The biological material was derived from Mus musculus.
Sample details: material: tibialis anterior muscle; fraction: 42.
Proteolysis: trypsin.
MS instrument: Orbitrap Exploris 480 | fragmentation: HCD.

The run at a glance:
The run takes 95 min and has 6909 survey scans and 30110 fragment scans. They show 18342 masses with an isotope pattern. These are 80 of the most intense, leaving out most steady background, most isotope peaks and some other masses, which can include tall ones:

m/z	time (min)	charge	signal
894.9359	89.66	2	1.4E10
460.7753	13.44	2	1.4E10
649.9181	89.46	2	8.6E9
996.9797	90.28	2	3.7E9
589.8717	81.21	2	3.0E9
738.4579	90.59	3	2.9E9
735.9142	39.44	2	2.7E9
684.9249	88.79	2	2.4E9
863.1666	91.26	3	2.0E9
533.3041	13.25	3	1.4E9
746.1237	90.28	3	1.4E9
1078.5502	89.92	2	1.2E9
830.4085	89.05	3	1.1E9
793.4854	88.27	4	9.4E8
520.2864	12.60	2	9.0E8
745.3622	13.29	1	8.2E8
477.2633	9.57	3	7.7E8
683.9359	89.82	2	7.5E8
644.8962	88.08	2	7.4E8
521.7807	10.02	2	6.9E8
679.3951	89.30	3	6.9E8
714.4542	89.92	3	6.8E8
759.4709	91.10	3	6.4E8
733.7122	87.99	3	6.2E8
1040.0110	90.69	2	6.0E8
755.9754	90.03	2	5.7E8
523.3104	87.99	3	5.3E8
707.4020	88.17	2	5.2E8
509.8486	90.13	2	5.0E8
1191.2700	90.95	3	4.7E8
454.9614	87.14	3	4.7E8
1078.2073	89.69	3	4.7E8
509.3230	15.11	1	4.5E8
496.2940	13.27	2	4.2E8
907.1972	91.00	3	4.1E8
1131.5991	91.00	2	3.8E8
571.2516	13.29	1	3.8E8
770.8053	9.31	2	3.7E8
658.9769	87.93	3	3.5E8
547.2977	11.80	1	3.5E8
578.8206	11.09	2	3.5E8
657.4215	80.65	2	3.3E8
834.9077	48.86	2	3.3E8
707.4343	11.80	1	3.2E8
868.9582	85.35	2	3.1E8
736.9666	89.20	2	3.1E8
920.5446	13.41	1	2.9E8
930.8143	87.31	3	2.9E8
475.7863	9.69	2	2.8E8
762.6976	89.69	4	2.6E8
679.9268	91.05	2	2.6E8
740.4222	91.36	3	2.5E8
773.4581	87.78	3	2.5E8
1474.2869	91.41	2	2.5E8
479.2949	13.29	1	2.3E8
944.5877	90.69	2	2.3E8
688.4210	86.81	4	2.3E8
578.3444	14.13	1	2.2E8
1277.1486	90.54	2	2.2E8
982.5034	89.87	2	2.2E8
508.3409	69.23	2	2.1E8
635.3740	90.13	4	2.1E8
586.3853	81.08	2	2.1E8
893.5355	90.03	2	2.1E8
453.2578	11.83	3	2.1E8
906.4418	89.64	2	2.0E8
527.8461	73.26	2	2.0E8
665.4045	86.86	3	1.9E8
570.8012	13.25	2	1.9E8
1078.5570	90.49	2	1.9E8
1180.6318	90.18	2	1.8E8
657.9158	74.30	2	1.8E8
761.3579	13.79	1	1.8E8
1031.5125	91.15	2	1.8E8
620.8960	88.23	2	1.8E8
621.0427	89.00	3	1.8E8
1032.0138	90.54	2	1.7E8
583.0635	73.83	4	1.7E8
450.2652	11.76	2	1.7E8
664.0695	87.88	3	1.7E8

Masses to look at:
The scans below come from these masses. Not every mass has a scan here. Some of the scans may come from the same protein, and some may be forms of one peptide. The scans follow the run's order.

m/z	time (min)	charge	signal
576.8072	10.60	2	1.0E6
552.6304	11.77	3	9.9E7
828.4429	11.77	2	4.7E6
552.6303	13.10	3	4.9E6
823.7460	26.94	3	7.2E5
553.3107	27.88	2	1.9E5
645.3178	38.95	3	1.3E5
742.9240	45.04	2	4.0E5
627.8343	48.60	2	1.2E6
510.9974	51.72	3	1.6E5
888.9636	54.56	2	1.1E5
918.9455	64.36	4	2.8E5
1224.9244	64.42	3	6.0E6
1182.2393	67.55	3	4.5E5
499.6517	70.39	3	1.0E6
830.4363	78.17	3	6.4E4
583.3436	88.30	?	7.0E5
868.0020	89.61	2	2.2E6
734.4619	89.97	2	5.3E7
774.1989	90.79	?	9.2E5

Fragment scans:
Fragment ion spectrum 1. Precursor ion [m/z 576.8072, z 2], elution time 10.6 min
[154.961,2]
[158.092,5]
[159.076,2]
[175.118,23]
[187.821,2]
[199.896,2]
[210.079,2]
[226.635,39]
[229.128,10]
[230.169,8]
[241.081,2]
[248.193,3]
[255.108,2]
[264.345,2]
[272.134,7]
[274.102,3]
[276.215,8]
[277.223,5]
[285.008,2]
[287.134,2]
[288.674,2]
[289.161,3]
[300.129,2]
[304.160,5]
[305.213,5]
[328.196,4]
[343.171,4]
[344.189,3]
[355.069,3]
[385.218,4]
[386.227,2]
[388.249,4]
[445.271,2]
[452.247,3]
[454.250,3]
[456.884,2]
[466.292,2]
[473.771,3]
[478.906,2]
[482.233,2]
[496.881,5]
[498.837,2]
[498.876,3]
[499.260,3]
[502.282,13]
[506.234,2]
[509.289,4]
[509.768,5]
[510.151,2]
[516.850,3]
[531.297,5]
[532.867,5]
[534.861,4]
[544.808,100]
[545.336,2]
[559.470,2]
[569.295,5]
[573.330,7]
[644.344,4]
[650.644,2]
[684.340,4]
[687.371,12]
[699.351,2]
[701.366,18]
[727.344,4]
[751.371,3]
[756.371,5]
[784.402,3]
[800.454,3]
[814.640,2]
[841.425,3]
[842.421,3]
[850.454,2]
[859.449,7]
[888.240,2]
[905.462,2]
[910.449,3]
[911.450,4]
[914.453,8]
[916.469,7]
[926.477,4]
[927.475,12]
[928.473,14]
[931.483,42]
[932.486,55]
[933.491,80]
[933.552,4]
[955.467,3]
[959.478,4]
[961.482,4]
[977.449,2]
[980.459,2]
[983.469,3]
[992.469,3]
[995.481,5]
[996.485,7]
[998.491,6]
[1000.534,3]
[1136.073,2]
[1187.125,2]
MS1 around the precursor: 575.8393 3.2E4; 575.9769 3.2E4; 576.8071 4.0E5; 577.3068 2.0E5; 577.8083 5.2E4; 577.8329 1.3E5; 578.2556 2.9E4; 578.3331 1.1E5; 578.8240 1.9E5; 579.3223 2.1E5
ID: (tmtpro)-M(ox)GQNLNR
Probability correct: 0.90
From: Scaffold protein ILK (Ilk, O55222)
Peak annotations: y1-NH3 at 158.09, y1 at 175.12, y2-NH3 at 272.13, y2 at 289.16, whole tag at 305.21, y3-NH3 at 385.22, y3-NH3 13C at 386.23, b2-CH4SO at 445.27, b1 at 452.25, y4-NH3 at 499.26, prec-CH4SO(2+) at 544.81, b3-CH4SO at 573.33, y5 at 644.34, y6-NH3 at 684.34, b4-CH4SO at 687.37, y6 at 701.37, b4 at 751.37, b5-CH4SO at 800.45

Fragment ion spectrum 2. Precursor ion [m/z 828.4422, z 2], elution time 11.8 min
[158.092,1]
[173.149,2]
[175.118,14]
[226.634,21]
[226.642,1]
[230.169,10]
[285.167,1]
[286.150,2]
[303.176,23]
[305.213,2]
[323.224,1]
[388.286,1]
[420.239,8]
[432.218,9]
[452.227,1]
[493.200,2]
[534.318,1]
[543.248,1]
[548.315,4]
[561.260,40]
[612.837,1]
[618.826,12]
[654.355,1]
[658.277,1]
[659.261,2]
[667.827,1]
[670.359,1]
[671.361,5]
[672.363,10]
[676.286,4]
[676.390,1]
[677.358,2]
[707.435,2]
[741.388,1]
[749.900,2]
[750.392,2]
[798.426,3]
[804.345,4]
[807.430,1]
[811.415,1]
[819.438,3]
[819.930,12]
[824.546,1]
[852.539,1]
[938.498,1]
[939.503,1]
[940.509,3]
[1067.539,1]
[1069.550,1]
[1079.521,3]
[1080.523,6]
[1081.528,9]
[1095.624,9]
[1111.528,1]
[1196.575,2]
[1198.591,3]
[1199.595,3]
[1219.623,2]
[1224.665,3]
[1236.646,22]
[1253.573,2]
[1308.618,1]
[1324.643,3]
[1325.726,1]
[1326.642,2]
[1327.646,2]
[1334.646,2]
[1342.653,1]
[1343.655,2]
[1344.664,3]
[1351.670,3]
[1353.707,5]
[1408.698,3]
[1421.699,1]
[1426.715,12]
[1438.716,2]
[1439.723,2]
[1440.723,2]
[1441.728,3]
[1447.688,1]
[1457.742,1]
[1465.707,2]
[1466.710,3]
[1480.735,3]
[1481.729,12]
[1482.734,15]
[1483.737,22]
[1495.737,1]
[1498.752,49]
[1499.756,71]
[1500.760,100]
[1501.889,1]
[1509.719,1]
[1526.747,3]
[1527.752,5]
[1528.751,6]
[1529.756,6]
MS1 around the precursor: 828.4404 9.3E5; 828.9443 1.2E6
ID: (tmtpro)-DK(tmtpro)QDEEQR
Probability correct: 0.99
From: Calreticulin (Calr, P14211)
Peak annotations: y1-NH3 at 158.09, y1 at 175.12, y2-H2O at 285.17, y2-NH3 at 286.15, y2 at 303.18, whole tag at 305.21, b1 at 420.24, y3 at 432.22, y4-H2O at 543.25, b4(2+) at 548.32, y4 at 561.26, b5(2+) at 612.84, y7(2+) at 618.83, y5-H2O at 658.28, y5-NH3 at 659.26, y5 at 676.29, internal-K(tmtpro)QD at 676.39, b6(2+) at 677.36, b7(2+) at 741.39, y6 at 804.35, prec-H2O(2+) at 819.44, prec-NH3(2+) at 819.93, a2 at 824.55, b2 at 852.54, b4 at 1095.62, y7-NH3 at 1219.62, b5 at 1224.67, y7 at 1236.65, a6 at 1325.73, b6 at 1353.71

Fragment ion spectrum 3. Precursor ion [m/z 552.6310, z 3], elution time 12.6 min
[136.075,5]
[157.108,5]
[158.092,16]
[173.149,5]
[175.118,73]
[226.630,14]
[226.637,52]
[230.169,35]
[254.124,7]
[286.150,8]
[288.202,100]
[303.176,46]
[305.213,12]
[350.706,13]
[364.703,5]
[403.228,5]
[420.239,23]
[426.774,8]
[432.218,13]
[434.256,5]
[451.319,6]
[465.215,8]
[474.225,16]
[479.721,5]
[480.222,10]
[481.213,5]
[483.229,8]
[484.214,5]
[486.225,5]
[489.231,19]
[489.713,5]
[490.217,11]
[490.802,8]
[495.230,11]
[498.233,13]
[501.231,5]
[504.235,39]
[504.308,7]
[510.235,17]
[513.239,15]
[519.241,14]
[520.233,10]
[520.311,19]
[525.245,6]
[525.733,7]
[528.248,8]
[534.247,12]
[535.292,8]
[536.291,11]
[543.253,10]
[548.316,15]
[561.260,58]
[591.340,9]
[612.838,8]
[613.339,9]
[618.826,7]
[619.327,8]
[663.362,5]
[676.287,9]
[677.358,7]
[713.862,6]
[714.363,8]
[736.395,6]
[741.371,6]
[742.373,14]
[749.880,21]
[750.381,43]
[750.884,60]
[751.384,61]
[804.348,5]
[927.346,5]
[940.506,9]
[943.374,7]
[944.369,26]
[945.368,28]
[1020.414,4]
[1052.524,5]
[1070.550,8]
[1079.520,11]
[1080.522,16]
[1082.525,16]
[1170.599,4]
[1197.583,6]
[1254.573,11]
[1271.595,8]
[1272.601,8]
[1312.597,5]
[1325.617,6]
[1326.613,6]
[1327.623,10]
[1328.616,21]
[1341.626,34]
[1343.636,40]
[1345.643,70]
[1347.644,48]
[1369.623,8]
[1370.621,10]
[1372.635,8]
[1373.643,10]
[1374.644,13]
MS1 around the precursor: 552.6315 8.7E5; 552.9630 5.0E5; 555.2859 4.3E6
The same neutral mass as scan 2, in a different charge state. The peaks in common include that scan's b6(2+), y1, y2, y3, y4, y5, y6 and y7(2+).
ID: (tmtpro)-DK(tmtpro)QDEEQR
Probability correct: 0.99
From: Calreticulin (Calr, P14211)
Peak annotations: y1-H2O at 157.11, y1-NH3 at 158.09, y1 at 175.12, y2-NH3 at 286.15, y2 at 303.18, whole tag at 305.21, b1 at 420.24, b2(2+) at 426.77, y3 at 432.22, b3(2+) at 490.80, y4-H2O at 543.25, b4(2+) at 548.32, y4 at 561.26, b5(2+) at 612.84, b5(2+) 13C at 613.34, y7(2+) at 618.83, y7(2+) 13C at 619.33, y5 at 676.29, b6(2+) at 677.36, y6 at 804.35

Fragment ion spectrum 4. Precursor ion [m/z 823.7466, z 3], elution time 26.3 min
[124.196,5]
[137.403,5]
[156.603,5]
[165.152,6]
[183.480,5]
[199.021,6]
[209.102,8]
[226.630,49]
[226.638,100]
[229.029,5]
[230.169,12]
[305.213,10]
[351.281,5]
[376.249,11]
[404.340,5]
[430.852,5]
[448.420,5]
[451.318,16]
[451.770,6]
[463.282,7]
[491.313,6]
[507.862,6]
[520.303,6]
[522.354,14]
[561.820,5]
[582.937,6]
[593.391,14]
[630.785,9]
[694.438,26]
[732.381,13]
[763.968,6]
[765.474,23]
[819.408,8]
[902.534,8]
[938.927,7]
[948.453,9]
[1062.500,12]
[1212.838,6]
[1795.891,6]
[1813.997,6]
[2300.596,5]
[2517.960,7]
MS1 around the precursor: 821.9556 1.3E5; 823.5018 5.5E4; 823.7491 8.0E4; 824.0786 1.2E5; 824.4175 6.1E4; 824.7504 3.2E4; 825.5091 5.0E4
ID: (tmtpro)-ASGPDSENSETSTHATAAK(tmtpro)
Probability correct: 0.99
From: Protein phosphatase 1 regulatory subunit 12B (Ppp1r12b, Q8BG95)
Peak annotations: whole tag at 305.21, b1 at 376.25, y1 at 451.32, y6(2+) at 451.77, b2 at 463.28, b3 at 520.30, y2 at 522.35, y3 at 593.39, y4 at 694.44, b5 at 732.38, y5 at 765.47, b6 at 819.41, y6 at 902.53, b16(2+) at 938.93, b7 at 948.45, b8 at 1062.50

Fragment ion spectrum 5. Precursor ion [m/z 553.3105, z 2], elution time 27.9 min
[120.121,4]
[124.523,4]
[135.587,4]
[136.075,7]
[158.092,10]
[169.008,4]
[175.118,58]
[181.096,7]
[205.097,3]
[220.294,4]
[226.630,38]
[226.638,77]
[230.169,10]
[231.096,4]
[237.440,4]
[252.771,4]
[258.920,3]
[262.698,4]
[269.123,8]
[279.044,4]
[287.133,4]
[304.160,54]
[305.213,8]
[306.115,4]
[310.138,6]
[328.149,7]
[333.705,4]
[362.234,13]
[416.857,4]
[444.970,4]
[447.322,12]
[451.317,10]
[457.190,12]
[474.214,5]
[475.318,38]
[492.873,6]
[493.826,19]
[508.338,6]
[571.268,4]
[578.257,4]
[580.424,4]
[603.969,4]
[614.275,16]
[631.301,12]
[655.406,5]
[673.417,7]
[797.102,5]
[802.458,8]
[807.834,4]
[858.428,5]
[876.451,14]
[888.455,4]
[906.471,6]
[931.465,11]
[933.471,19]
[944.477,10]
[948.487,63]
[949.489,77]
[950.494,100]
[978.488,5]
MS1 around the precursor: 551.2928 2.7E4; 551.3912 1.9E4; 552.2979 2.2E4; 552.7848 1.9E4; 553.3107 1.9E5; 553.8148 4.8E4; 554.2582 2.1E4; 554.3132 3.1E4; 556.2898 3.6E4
ID: (tmtpro)-GLPTEER
Probability correct: 0.90
From: PDZ domain-containing protein 8 (Pdzd8, B9EJ80)
Peak annotations: y1-NH3 at 158.09, y1 at 175.12, y2-NH3 at 287.13, y2 at 304.16, whole tag at 305.21, internal-PTE-H2O at 310.14, internal-PTE at 328.15, b1 at 362.23, a2 at 447.32, internal-PTEE at 457.19, b2 at 475.32, y5-NH3 at 614.28, y5 at 631.30, b4-H2O at 655.41, b4 at 673.42, b5 at 802.46

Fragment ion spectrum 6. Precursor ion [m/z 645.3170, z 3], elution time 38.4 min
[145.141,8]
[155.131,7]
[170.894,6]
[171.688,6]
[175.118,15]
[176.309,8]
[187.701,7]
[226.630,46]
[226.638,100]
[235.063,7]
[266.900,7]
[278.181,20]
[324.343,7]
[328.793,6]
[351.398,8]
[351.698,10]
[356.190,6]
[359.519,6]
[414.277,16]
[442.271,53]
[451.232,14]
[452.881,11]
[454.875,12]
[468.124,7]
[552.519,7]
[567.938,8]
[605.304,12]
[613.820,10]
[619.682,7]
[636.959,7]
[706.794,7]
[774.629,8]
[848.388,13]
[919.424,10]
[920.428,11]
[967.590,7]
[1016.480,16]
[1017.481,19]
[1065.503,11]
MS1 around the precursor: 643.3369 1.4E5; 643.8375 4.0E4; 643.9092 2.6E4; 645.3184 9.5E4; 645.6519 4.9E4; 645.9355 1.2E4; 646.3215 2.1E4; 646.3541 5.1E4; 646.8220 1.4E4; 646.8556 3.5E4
ID: (tmtpro)-HLM(ox)ESPANEMTPTR
Probability correct: 0.98
From: Cytosol aminopeptidase (Lap3, Q9CPY7)
Peak annotations: y1 at 175.12, b2(2+) at 278.18, b3(2+) at 351.70, y3-NH3 at 356.19, a1 at 414.28, b1 at 442.27, y5 at 605.30, y7 at 848.39, y8 at 919.42, y8 13C at 920.43, y9 at 1016.48, y9 13C at 1017.48

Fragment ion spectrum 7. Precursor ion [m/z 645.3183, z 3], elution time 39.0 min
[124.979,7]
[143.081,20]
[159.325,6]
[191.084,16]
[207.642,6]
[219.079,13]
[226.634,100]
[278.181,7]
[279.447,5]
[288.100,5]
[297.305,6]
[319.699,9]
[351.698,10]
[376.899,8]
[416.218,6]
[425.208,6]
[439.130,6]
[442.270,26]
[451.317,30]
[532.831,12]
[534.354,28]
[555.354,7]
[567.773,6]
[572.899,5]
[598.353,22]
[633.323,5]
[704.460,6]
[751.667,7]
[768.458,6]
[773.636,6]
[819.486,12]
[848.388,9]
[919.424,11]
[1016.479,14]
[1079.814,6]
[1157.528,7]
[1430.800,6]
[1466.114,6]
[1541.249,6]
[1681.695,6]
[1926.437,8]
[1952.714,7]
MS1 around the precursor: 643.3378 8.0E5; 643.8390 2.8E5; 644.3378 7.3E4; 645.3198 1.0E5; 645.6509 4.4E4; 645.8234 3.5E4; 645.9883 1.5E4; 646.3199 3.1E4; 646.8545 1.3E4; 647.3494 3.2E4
The same precursor as scan 6. Recurring here: scan 6's b1, b2(2+), b3(2+), y7, y8 and y9.
ID: (tmtpro)-HLM(ox)ESPANEMTPTR
Probability correct: 0.90
From: Cytosol aminopeptidase (Lap3, Q9CPY7)
Peak annotations: b2(2+) at 278.18, b3(2+) at 351.70, b4(2+) at 416.22, b1 at 442.27, b2 at 555.35, y7 at 848.39, y8 at 919.42, y9 at 1016.48

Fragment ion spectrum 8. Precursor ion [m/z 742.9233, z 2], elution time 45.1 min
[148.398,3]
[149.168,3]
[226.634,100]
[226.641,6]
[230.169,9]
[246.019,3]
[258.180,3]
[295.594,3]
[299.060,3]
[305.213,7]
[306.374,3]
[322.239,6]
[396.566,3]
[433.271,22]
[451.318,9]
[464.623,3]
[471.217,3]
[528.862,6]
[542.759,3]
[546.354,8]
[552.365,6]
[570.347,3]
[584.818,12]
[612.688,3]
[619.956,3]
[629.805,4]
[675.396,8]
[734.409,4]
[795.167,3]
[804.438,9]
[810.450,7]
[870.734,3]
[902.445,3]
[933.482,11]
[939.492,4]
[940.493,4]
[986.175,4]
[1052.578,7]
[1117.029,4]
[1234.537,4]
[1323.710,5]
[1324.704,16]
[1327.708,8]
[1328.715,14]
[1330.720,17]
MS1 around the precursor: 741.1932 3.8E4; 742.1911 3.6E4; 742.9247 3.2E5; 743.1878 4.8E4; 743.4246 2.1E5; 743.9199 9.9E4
ID: (tmtpro)-QLEEETK(tmtpro)
Probability correct: 0.99
From: Myosin-8 (Myh8, P13542) (or a close relative)
Peak annotations: whole tag at 305.21, b1 at 433.27, y1 at 451.32, b2 at 546.35, y2 at 552.37, b3 at 675.40, prec-NH3(2+) at 734.41, b4 at 804.44, y4 at 810.45, b5 at 933.48, y5 at 939.49, y5 13C at 940.49, y6 at 1052.58

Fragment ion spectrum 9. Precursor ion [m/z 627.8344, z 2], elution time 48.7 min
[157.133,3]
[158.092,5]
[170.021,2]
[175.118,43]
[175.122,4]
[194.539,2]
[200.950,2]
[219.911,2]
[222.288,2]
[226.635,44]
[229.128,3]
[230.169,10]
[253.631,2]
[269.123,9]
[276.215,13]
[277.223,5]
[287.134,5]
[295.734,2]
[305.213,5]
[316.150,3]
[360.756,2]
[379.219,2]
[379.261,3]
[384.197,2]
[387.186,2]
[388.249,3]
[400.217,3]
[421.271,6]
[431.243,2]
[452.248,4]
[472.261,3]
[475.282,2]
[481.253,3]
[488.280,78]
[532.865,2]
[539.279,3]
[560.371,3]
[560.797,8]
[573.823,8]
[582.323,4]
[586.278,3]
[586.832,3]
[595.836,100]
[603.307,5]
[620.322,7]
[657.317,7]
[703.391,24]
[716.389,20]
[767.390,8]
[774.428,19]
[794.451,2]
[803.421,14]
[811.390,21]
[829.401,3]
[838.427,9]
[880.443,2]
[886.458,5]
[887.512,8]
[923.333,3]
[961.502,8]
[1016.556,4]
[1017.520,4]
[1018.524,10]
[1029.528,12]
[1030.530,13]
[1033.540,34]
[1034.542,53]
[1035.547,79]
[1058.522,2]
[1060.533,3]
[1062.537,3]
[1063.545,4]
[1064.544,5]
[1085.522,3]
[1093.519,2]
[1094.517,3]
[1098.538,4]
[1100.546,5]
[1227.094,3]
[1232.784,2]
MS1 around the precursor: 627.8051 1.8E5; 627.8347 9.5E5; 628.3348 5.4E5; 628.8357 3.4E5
ID: (tmtpro)-M(ox)SLDAIER
Probability correct: 0.99
From: Carnitine O-palmitoyltransferase 1, muscle isoform (Cpt1b, Q924X2)
Peak annotations: y1-NH3 at 158.09, y1 at 175.12, y2-NH3 at 287.13, whole tag at 305.21, internal-SLD at 316.15, internal-SLDA at 387.19, y3-NH3 at 400.22, b1 at 452.25, b2-CH4SO at 475.28, y4 at 488.28, b2 at 539.28, y5-NH3 at 586.28, prec-CH4SO(2+) at 595.84, y5 at 603.31, b4-CH4SO at 703.39, y6 at 716.39, b4 at 767.39, b5-CH4SO at 774.43, y7 at 803.42, b5 at 838.43, b6-CH4SO at 887.51, b7-CH4SO at 1016.56, b7-H2O at 1062.54

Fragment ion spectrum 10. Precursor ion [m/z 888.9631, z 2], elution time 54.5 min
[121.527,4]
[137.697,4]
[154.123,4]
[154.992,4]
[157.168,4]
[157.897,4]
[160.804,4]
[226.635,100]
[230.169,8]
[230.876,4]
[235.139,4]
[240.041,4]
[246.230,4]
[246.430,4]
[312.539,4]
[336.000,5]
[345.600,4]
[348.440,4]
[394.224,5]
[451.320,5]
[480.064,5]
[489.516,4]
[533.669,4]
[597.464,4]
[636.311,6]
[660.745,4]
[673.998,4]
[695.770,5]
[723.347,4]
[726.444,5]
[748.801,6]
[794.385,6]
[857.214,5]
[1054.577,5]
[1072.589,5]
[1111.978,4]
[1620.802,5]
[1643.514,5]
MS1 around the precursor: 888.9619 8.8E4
ID: (tmtpro)-DTDSAQEFQK(tmtpro)
Probability correct: 0.90
From: Pyridine nucleotide-disulfide oxidoreductase domain-containing protein 1 (Pyroxd1, Q3TMV7)
Peak annotations: y1 at 451.32, b3 at 636.31, b4 at 723.35, y3 at 726.44, b5 at 794.39, y6 at 1054.58

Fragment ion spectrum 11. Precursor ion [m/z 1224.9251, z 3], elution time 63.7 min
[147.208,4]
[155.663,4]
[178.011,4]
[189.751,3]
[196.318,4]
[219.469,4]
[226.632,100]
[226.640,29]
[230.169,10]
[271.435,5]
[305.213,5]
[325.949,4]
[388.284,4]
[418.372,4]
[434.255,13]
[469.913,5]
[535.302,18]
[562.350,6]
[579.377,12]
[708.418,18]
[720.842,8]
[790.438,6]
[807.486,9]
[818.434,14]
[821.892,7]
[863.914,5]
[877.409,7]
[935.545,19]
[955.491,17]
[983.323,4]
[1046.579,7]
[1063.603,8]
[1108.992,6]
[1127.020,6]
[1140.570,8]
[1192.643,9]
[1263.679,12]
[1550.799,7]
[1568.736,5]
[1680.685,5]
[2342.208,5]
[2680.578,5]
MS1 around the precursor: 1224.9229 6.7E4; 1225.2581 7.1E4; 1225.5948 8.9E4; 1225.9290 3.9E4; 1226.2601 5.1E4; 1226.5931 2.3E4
ID: (tmtpro)-ETPWHGQGQDQGQGPSQESAAEQGAVEK(tmtpro)Q
Probability correct: 0.99
From: Synaptophysin-like protein 2 (Sypl2, O89104)
Peak annotations: whole tag at 305.21, b1 at 434.26, b2 at 535.30, y2-NH3 at 562.35, y2 at 579.38, y3 at 708.42, b10(2+) at 720.84, a4 at 790.44, y4 at 807.49, b4 at 818.43, b13(2+) at 877.41, y6 at 935.55, b5 at 955.49, y7-NH3 at 1046.58, y7 at 1063.60, b7 at 1140.57, y8 at 1192.64, y9 at 1263.68, y12 at 1550.80, b11 at 1568.74

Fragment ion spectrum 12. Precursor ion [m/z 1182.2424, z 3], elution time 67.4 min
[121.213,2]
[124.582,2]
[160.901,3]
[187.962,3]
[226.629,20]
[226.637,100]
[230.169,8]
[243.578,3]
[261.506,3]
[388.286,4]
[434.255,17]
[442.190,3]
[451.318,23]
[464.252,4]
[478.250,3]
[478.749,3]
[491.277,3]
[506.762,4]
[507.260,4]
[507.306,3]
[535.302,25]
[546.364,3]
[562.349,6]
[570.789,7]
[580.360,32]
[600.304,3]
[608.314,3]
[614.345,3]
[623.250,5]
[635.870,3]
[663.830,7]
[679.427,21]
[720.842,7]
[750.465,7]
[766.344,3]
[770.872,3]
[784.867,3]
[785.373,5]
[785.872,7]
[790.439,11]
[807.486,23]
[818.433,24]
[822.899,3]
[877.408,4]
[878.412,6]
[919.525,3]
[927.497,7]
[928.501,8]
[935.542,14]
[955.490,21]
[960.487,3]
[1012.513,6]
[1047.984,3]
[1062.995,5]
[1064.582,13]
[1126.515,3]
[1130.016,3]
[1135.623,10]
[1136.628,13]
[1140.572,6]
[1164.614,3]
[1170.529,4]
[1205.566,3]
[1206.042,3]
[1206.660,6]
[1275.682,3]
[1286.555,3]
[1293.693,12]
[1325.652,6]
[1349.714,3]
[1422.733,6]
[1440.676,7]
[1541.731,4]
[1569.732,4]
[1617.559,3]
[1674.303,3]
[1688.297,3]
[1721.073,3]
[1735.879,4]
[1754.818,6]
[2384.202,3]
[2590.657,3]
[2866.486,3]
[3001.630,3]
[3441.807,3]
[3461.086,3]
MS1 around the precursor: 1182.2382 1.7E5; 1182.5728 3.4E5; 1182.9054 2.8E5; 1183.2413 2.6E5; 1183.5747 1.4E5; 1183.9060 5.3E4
Compared with scan 11, the neutral mass is about 128.05 Da lighter. Recurring here: scan 11's b1, b2, b4, b5, b7, b10(2+) and b13(2+). Moved by the same mass: scan 11's b11 to 1440.68 (b10 here), y2 to 451.32 (y1 here), y3 to 580.36 (y2 here), y4 to 679.43 (y3 here), y6 to 807.49 (y5 here).
ID: (tmtpro)-ETPWHGQGQDQGQGPSQESAAEQGAVEK(tmtpro)
Probability correct: 0.99
From: Synaptophysin-like protein 2 (Sypl2, O89104)
Peak annotations: b1 at 434.26, internal-PSQE at 442.19, y1 at 451.32, b5(2+) at 478.25, b5(2+) 13C at 478.75, b6(2+) at 506.76, b6(2+) 13C at 507.26, a2 at 507.31, b2 at 535.30, y2-H2O at 562.35, b7(2+) at 570.79, y2 at 580.36, b3-H2O at 614.35, y3 at 679.43, b10(2+) at 720.84, y4 at 750.47, b11(2+) at 784.87, a4 at 790.44, y5 at 807.49, b4 at 818.43, b13(2+) at 877.41, a5 at 927.50, a5 13C at 928.50, y6 at 935.54, b5 at 955.49, y16(2+) at 960.49, b6 at 1012.51, y7 at 1064.58, b18(2+) at 1126.52, y8 at 1135.62, y8 13C at 1136.63, b7 at 1140.57, y9 at 1206.66, y10-H2O at 1275.68, y10 at 1293.69, b9 at 1325.65, y11 at 1422.73, b10 at 1440.68

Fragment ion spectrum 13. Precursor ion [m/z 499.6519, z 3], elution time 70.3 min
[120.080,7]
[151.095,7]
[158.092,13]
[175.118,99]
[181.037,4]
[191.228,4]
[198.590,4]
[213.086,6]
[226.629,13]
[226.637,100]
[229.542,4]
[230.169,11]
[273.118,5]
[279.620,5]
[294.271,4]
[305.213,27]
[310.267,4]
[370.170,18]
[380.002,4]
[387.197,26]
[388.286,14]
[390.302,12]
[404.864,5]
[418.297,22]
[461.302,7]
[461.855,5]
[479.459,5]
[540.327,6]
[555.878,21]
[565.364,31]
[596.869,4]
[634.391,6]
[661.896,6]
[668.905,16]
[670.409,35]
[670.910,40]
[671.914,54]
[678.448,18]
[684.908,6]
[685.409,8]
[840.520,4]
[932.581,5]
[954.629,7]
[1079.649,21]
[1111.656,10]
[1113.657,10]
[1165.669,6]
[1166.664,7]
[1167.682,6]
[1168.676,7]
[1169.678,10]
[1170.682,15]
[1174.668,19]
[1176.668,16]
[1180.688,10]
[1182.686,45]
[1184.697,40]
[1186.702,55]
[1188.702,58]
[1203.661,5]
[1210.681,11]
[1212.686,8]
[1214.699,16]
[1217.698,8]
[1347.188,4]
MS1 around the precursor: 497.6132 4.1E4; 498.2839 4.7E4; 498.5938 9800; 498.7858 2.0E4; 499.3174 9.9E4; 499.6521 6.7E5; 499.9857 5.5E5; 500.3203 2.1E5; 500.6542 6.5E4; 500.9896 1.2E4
ID: (tmtpro)-IFIK(tmtpro)PDR
Probability correct: 0.99
From: Large ribosomal subunit protein uL11m (Mrpl11, Q9CQF0)
Peak annotations: immonium F at 120.08, y1-NH3 at 158.09, y1 at 175.12, y2-NH3 at 273.12, whole tag at 305.21, y3-NH3 at 370.17, y3 at 387.20, a1 at 390.30, b1 at 418.30, y6(2+) at 540.33, b4(2+) at 555.88, b2 at 565.36, b3 at 678.45, y5 at 932.58, y6 at 1079.65

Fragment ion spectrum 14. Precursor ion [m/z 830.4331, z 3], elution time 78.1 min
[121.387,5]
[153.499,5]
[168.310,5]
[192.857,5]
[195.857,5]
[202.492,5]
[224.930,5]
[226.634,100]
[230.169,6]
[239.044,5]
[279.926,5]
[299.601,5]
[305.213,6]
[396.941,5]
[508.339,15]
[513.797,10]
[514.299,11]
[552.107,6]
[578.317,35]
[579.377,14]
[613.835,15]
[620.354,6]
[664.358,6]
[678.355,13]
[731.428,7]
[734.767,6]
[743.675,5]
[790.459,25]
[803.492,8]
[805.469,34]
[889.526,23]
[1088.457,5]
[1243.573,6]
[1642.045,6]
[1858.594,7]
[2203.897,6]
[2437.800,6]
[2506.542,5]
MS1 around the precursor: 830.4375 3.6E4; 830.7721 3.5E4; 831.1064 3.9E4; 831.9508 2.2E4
ID: (tmtpro)-TDVLGVHEAEAEEPEAGK(tmtpro)
Probability correct: 0.99
From: Kinase suppressor of Ras 1 (Ksr1, Q61097)
Peak annotations: whole tag at 305.21, y2 at 508.34, b7(2+) at 513.80, b7(2+) 13C at 514.30, b8(2+) at 578.32, y3 at 579.38, b9(2+) at 613.84, b3 at 620.35, b10(2+) at 678.36, b5 at 790.46, y5 at 805.47, b6 at 889.53

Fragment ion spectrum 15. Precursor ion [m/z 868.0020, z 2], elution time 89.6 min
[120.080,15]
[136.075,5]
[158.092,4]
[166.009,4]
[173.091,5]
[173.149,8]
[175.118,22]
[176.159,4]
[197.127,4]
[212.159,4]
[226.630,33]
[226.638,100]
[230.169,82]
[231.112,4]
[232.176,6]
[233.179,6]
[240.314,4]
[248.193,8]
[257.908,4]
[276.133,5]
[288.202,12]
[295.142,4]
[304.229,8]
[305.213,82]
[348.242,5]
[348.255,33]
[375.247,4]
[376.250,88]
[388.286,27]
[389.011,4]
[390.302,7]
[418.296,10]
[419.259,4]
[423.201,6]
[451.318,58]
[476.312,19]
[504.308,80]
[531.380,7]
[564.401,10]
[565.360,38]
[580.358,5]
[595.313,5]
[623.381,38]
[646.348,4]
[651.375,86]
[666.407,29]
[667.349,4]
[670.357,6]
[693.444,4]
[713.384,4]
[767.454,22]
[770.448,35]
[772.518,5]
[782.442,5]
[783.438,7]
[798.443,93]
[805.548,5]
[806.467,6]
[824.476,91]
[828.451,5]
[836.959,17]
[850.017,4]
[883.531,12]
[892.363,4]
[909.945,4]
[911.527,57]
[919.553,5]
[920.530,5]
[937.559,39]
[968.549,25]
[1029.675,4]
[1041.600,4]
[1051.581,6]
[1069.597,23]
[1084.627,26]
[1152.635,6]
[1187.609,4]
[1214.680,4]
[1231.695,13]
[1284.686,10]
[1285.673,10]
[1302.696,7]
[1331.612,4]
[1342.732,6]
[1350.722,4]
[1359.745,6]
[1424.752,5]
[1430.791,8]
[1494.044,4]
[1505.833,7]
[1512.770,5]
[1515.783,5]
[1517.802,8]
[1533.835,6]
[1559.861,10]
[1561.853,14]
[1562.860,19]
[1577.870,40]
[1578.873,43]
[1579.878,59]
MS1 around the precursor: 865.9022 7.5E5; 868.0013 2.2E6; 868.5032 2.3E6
ID: (tmtpro)-AQFFLGTTNK(tmtpro)
Probability correct: 0.99
From: Armadillo repeat-containing protein 1 (Armc1, Q9D7A8)
Peak annotations: immonium F at 120.08, internal-QF at 276.13, internal-FF at 295.14, whole tag at 305.21, a1 at 348.26, b1 at 376.25, internal-QFF at 423.20, y1 at 451.32, a2 at 476.31, b2 at 504.31, y2 at 565.36, a3 at 623.38, b3 at 651.38, y3 at 666.41, y4 at 767.45, a4 at 770.45, b4 at 798.44, y5-H2O at 806.47, y5 at 824.48, a5 at 883.53, b5 at 911.53, y6-H2O at 919.55, y6-NH3 at 920.53, y6 at 937.56, b6 at 968.55, a7 at 1041.60, b7-H2O at 1051.58, b7 at 1069.60, y7 at 1084.63, b8-H2O at 1152.64, y8 at 1231.70, b9 at 1284.69, b9 13C at 1285.67, y9-NH3 at 1342.73, y9 at 1359.75

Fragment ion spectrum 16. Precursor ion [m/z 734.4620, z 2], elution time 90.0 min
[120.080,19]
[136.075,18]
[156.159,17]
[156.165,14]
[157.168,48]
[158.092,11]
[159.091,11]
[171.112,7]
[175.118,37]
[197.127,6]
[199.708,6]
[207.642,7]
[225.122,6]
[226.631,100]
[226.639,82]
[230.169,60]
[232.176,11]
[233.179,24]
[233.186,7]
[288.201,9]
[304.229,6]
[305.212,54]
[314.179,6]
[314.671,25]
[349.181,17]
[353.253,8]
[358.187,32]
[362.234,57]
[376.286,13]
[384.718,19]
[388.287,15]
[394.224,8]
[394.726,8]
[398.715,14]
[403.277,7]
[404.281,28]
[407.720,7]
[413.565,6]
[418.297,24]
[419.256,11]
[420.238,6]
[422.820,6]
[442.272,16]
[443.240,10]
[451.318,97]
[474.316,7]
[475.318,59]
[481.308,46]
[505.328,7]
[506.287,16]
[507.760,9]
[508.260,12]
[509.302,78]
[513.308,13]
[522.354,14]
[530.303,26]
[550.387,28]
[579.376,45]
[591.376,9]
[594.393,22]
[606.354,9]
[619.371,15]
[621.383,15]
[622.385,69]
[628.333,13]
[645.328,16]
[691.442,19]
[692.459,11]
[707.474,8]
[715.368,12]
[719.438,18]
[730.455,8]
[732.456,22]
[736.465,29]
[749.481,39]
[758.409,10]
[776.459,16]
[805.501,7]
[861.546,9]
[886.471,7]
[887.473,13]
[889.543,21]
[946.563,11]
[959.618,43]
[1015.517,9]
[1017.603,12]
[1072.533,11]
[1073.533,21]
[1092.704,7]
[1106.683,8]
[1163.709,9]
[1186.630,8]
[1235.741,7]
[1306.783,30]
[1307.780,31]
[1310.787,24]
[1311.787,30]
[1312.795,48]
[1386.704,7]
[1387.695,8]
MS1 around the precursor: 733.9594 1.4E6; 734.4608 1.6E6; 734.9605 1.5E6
ID: (tmtpro)-GFPLGLGAK(tmtpro)
Probability correct: 0.99
From: SLAIN motif-containing protein 2 (Slain2, Q8CI08)
Peak annotations: immonium F at 120.08, whole tag at 305.21, b1 at 362.23, y1 at 451.32, a2 at 481.31, y2-NH3 at 505.33, b2 at 509.30, y2 at 522.35, y3 at 579.38, b3 at 606.35, a4 at 691.44, y4 at 692.46, b4 at 719.44, y5-NH3 at 732.46, y5 at 749.48, b5 at 776.46, a6 at 861.55, b6 at 889.54, b7 at 946.56, y7 at 959.62, b8 at 1017.60, y8 at 1106.68
Another precursor seems to contribute: (tmtpro)-HADSVAELGEQIDNLQR (3+, m/z 733.71): y1 at 175.12, b2 at 513.31, y4 at 530.30, b3 at 628.33, y5 at 645.33, b4 at 715.37, y6 at 758.41, y7 at 886.47, y8 at 1015.52, y9 at 1072.53

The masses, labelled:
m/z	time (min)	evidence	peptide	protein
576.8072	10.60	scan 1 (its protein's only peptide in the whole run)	(tmtpro)-M(ox)GQNLNR	Ilk (rests on one peptide)
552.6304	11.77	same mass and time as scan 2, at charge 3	(tmtpro)-DK(tmtpro)QDEEQR	Calr
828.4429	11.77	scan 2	(tmtpro)-DK(tmtpro)QDEEQR	Calr
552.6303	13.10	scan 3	(tmtpro)-DK(tmtpro)QDEEQR	Calr
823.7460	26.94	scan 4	(tmtpro)-ASGPDSENSETSTHATAAK(tmtpro)	Ppp1r12b
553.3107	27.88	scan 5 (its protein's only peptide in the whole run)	(tmtpro)-GLPTEER	Pdzd8 (rests on one peptide)
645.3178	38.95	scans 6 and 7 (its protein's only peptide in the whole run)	(tmtpro)-HLM(ox)ESPANEMTPTR	Lap3 (rests on one peptide)
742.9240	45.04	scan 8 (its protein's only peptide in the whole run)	(tmtpro)-QLEEETK(tmtpro)	Myh8 (or a close relative) (rests on one peptide)
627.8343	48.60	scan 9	(tmtpro)-M(ox)SLDAIER	Cpt1b
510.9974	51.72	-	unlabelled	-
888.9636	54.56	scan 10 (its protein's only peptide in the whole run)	(tmtpro)-DTDSAQEFQK(tmtpro)	Pyroxd1 (rests on one peptide)
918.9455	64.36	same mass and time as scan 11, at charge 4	(tmtpro)-ETPWHGQGQDQGQGPSQESAAEQGAVEK(tmtpro)Q	Sypl2
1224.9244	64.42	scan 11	(tmtpro)-ETPWHGQGQDQGQGPSQESAAEQGAVEK(tmtpro)Q	Sypl2
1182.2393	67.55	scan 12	(tmtpro)-ETPWHGQGQDQGQGPSQESAAEQGAVEK(tmtpro)	Sypl2
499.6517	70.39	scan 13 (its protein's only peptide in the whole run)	(tmtpro)-IFIK(tmtpro)PDR	Mrpl11 (rests on one peptide)
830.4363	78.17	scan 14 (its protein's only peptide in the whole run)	(tmtpro)-TDVLGVHEAEAEEPEAGK(tmtpro)	Ksr1 (rests on one peptide)
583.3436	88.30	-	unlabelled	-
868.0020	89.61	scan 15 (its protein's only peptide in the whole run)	(tmtpro)-AQFFLGTTNK(tmtpro)	Armc1 (rests on one peptide)
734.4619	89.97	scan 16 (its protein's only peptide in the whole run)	(tmtpro)-GFPLGLGAK(tmtpro)	Slain2 (rests on one peptide)
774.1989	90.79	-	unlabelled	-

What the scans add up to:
- Scans 11 and 12: 2 peptides of Synaptophysin-like protein 2 (Sypl2, O89104). These scans cover residues 236-264 of its 264 residues.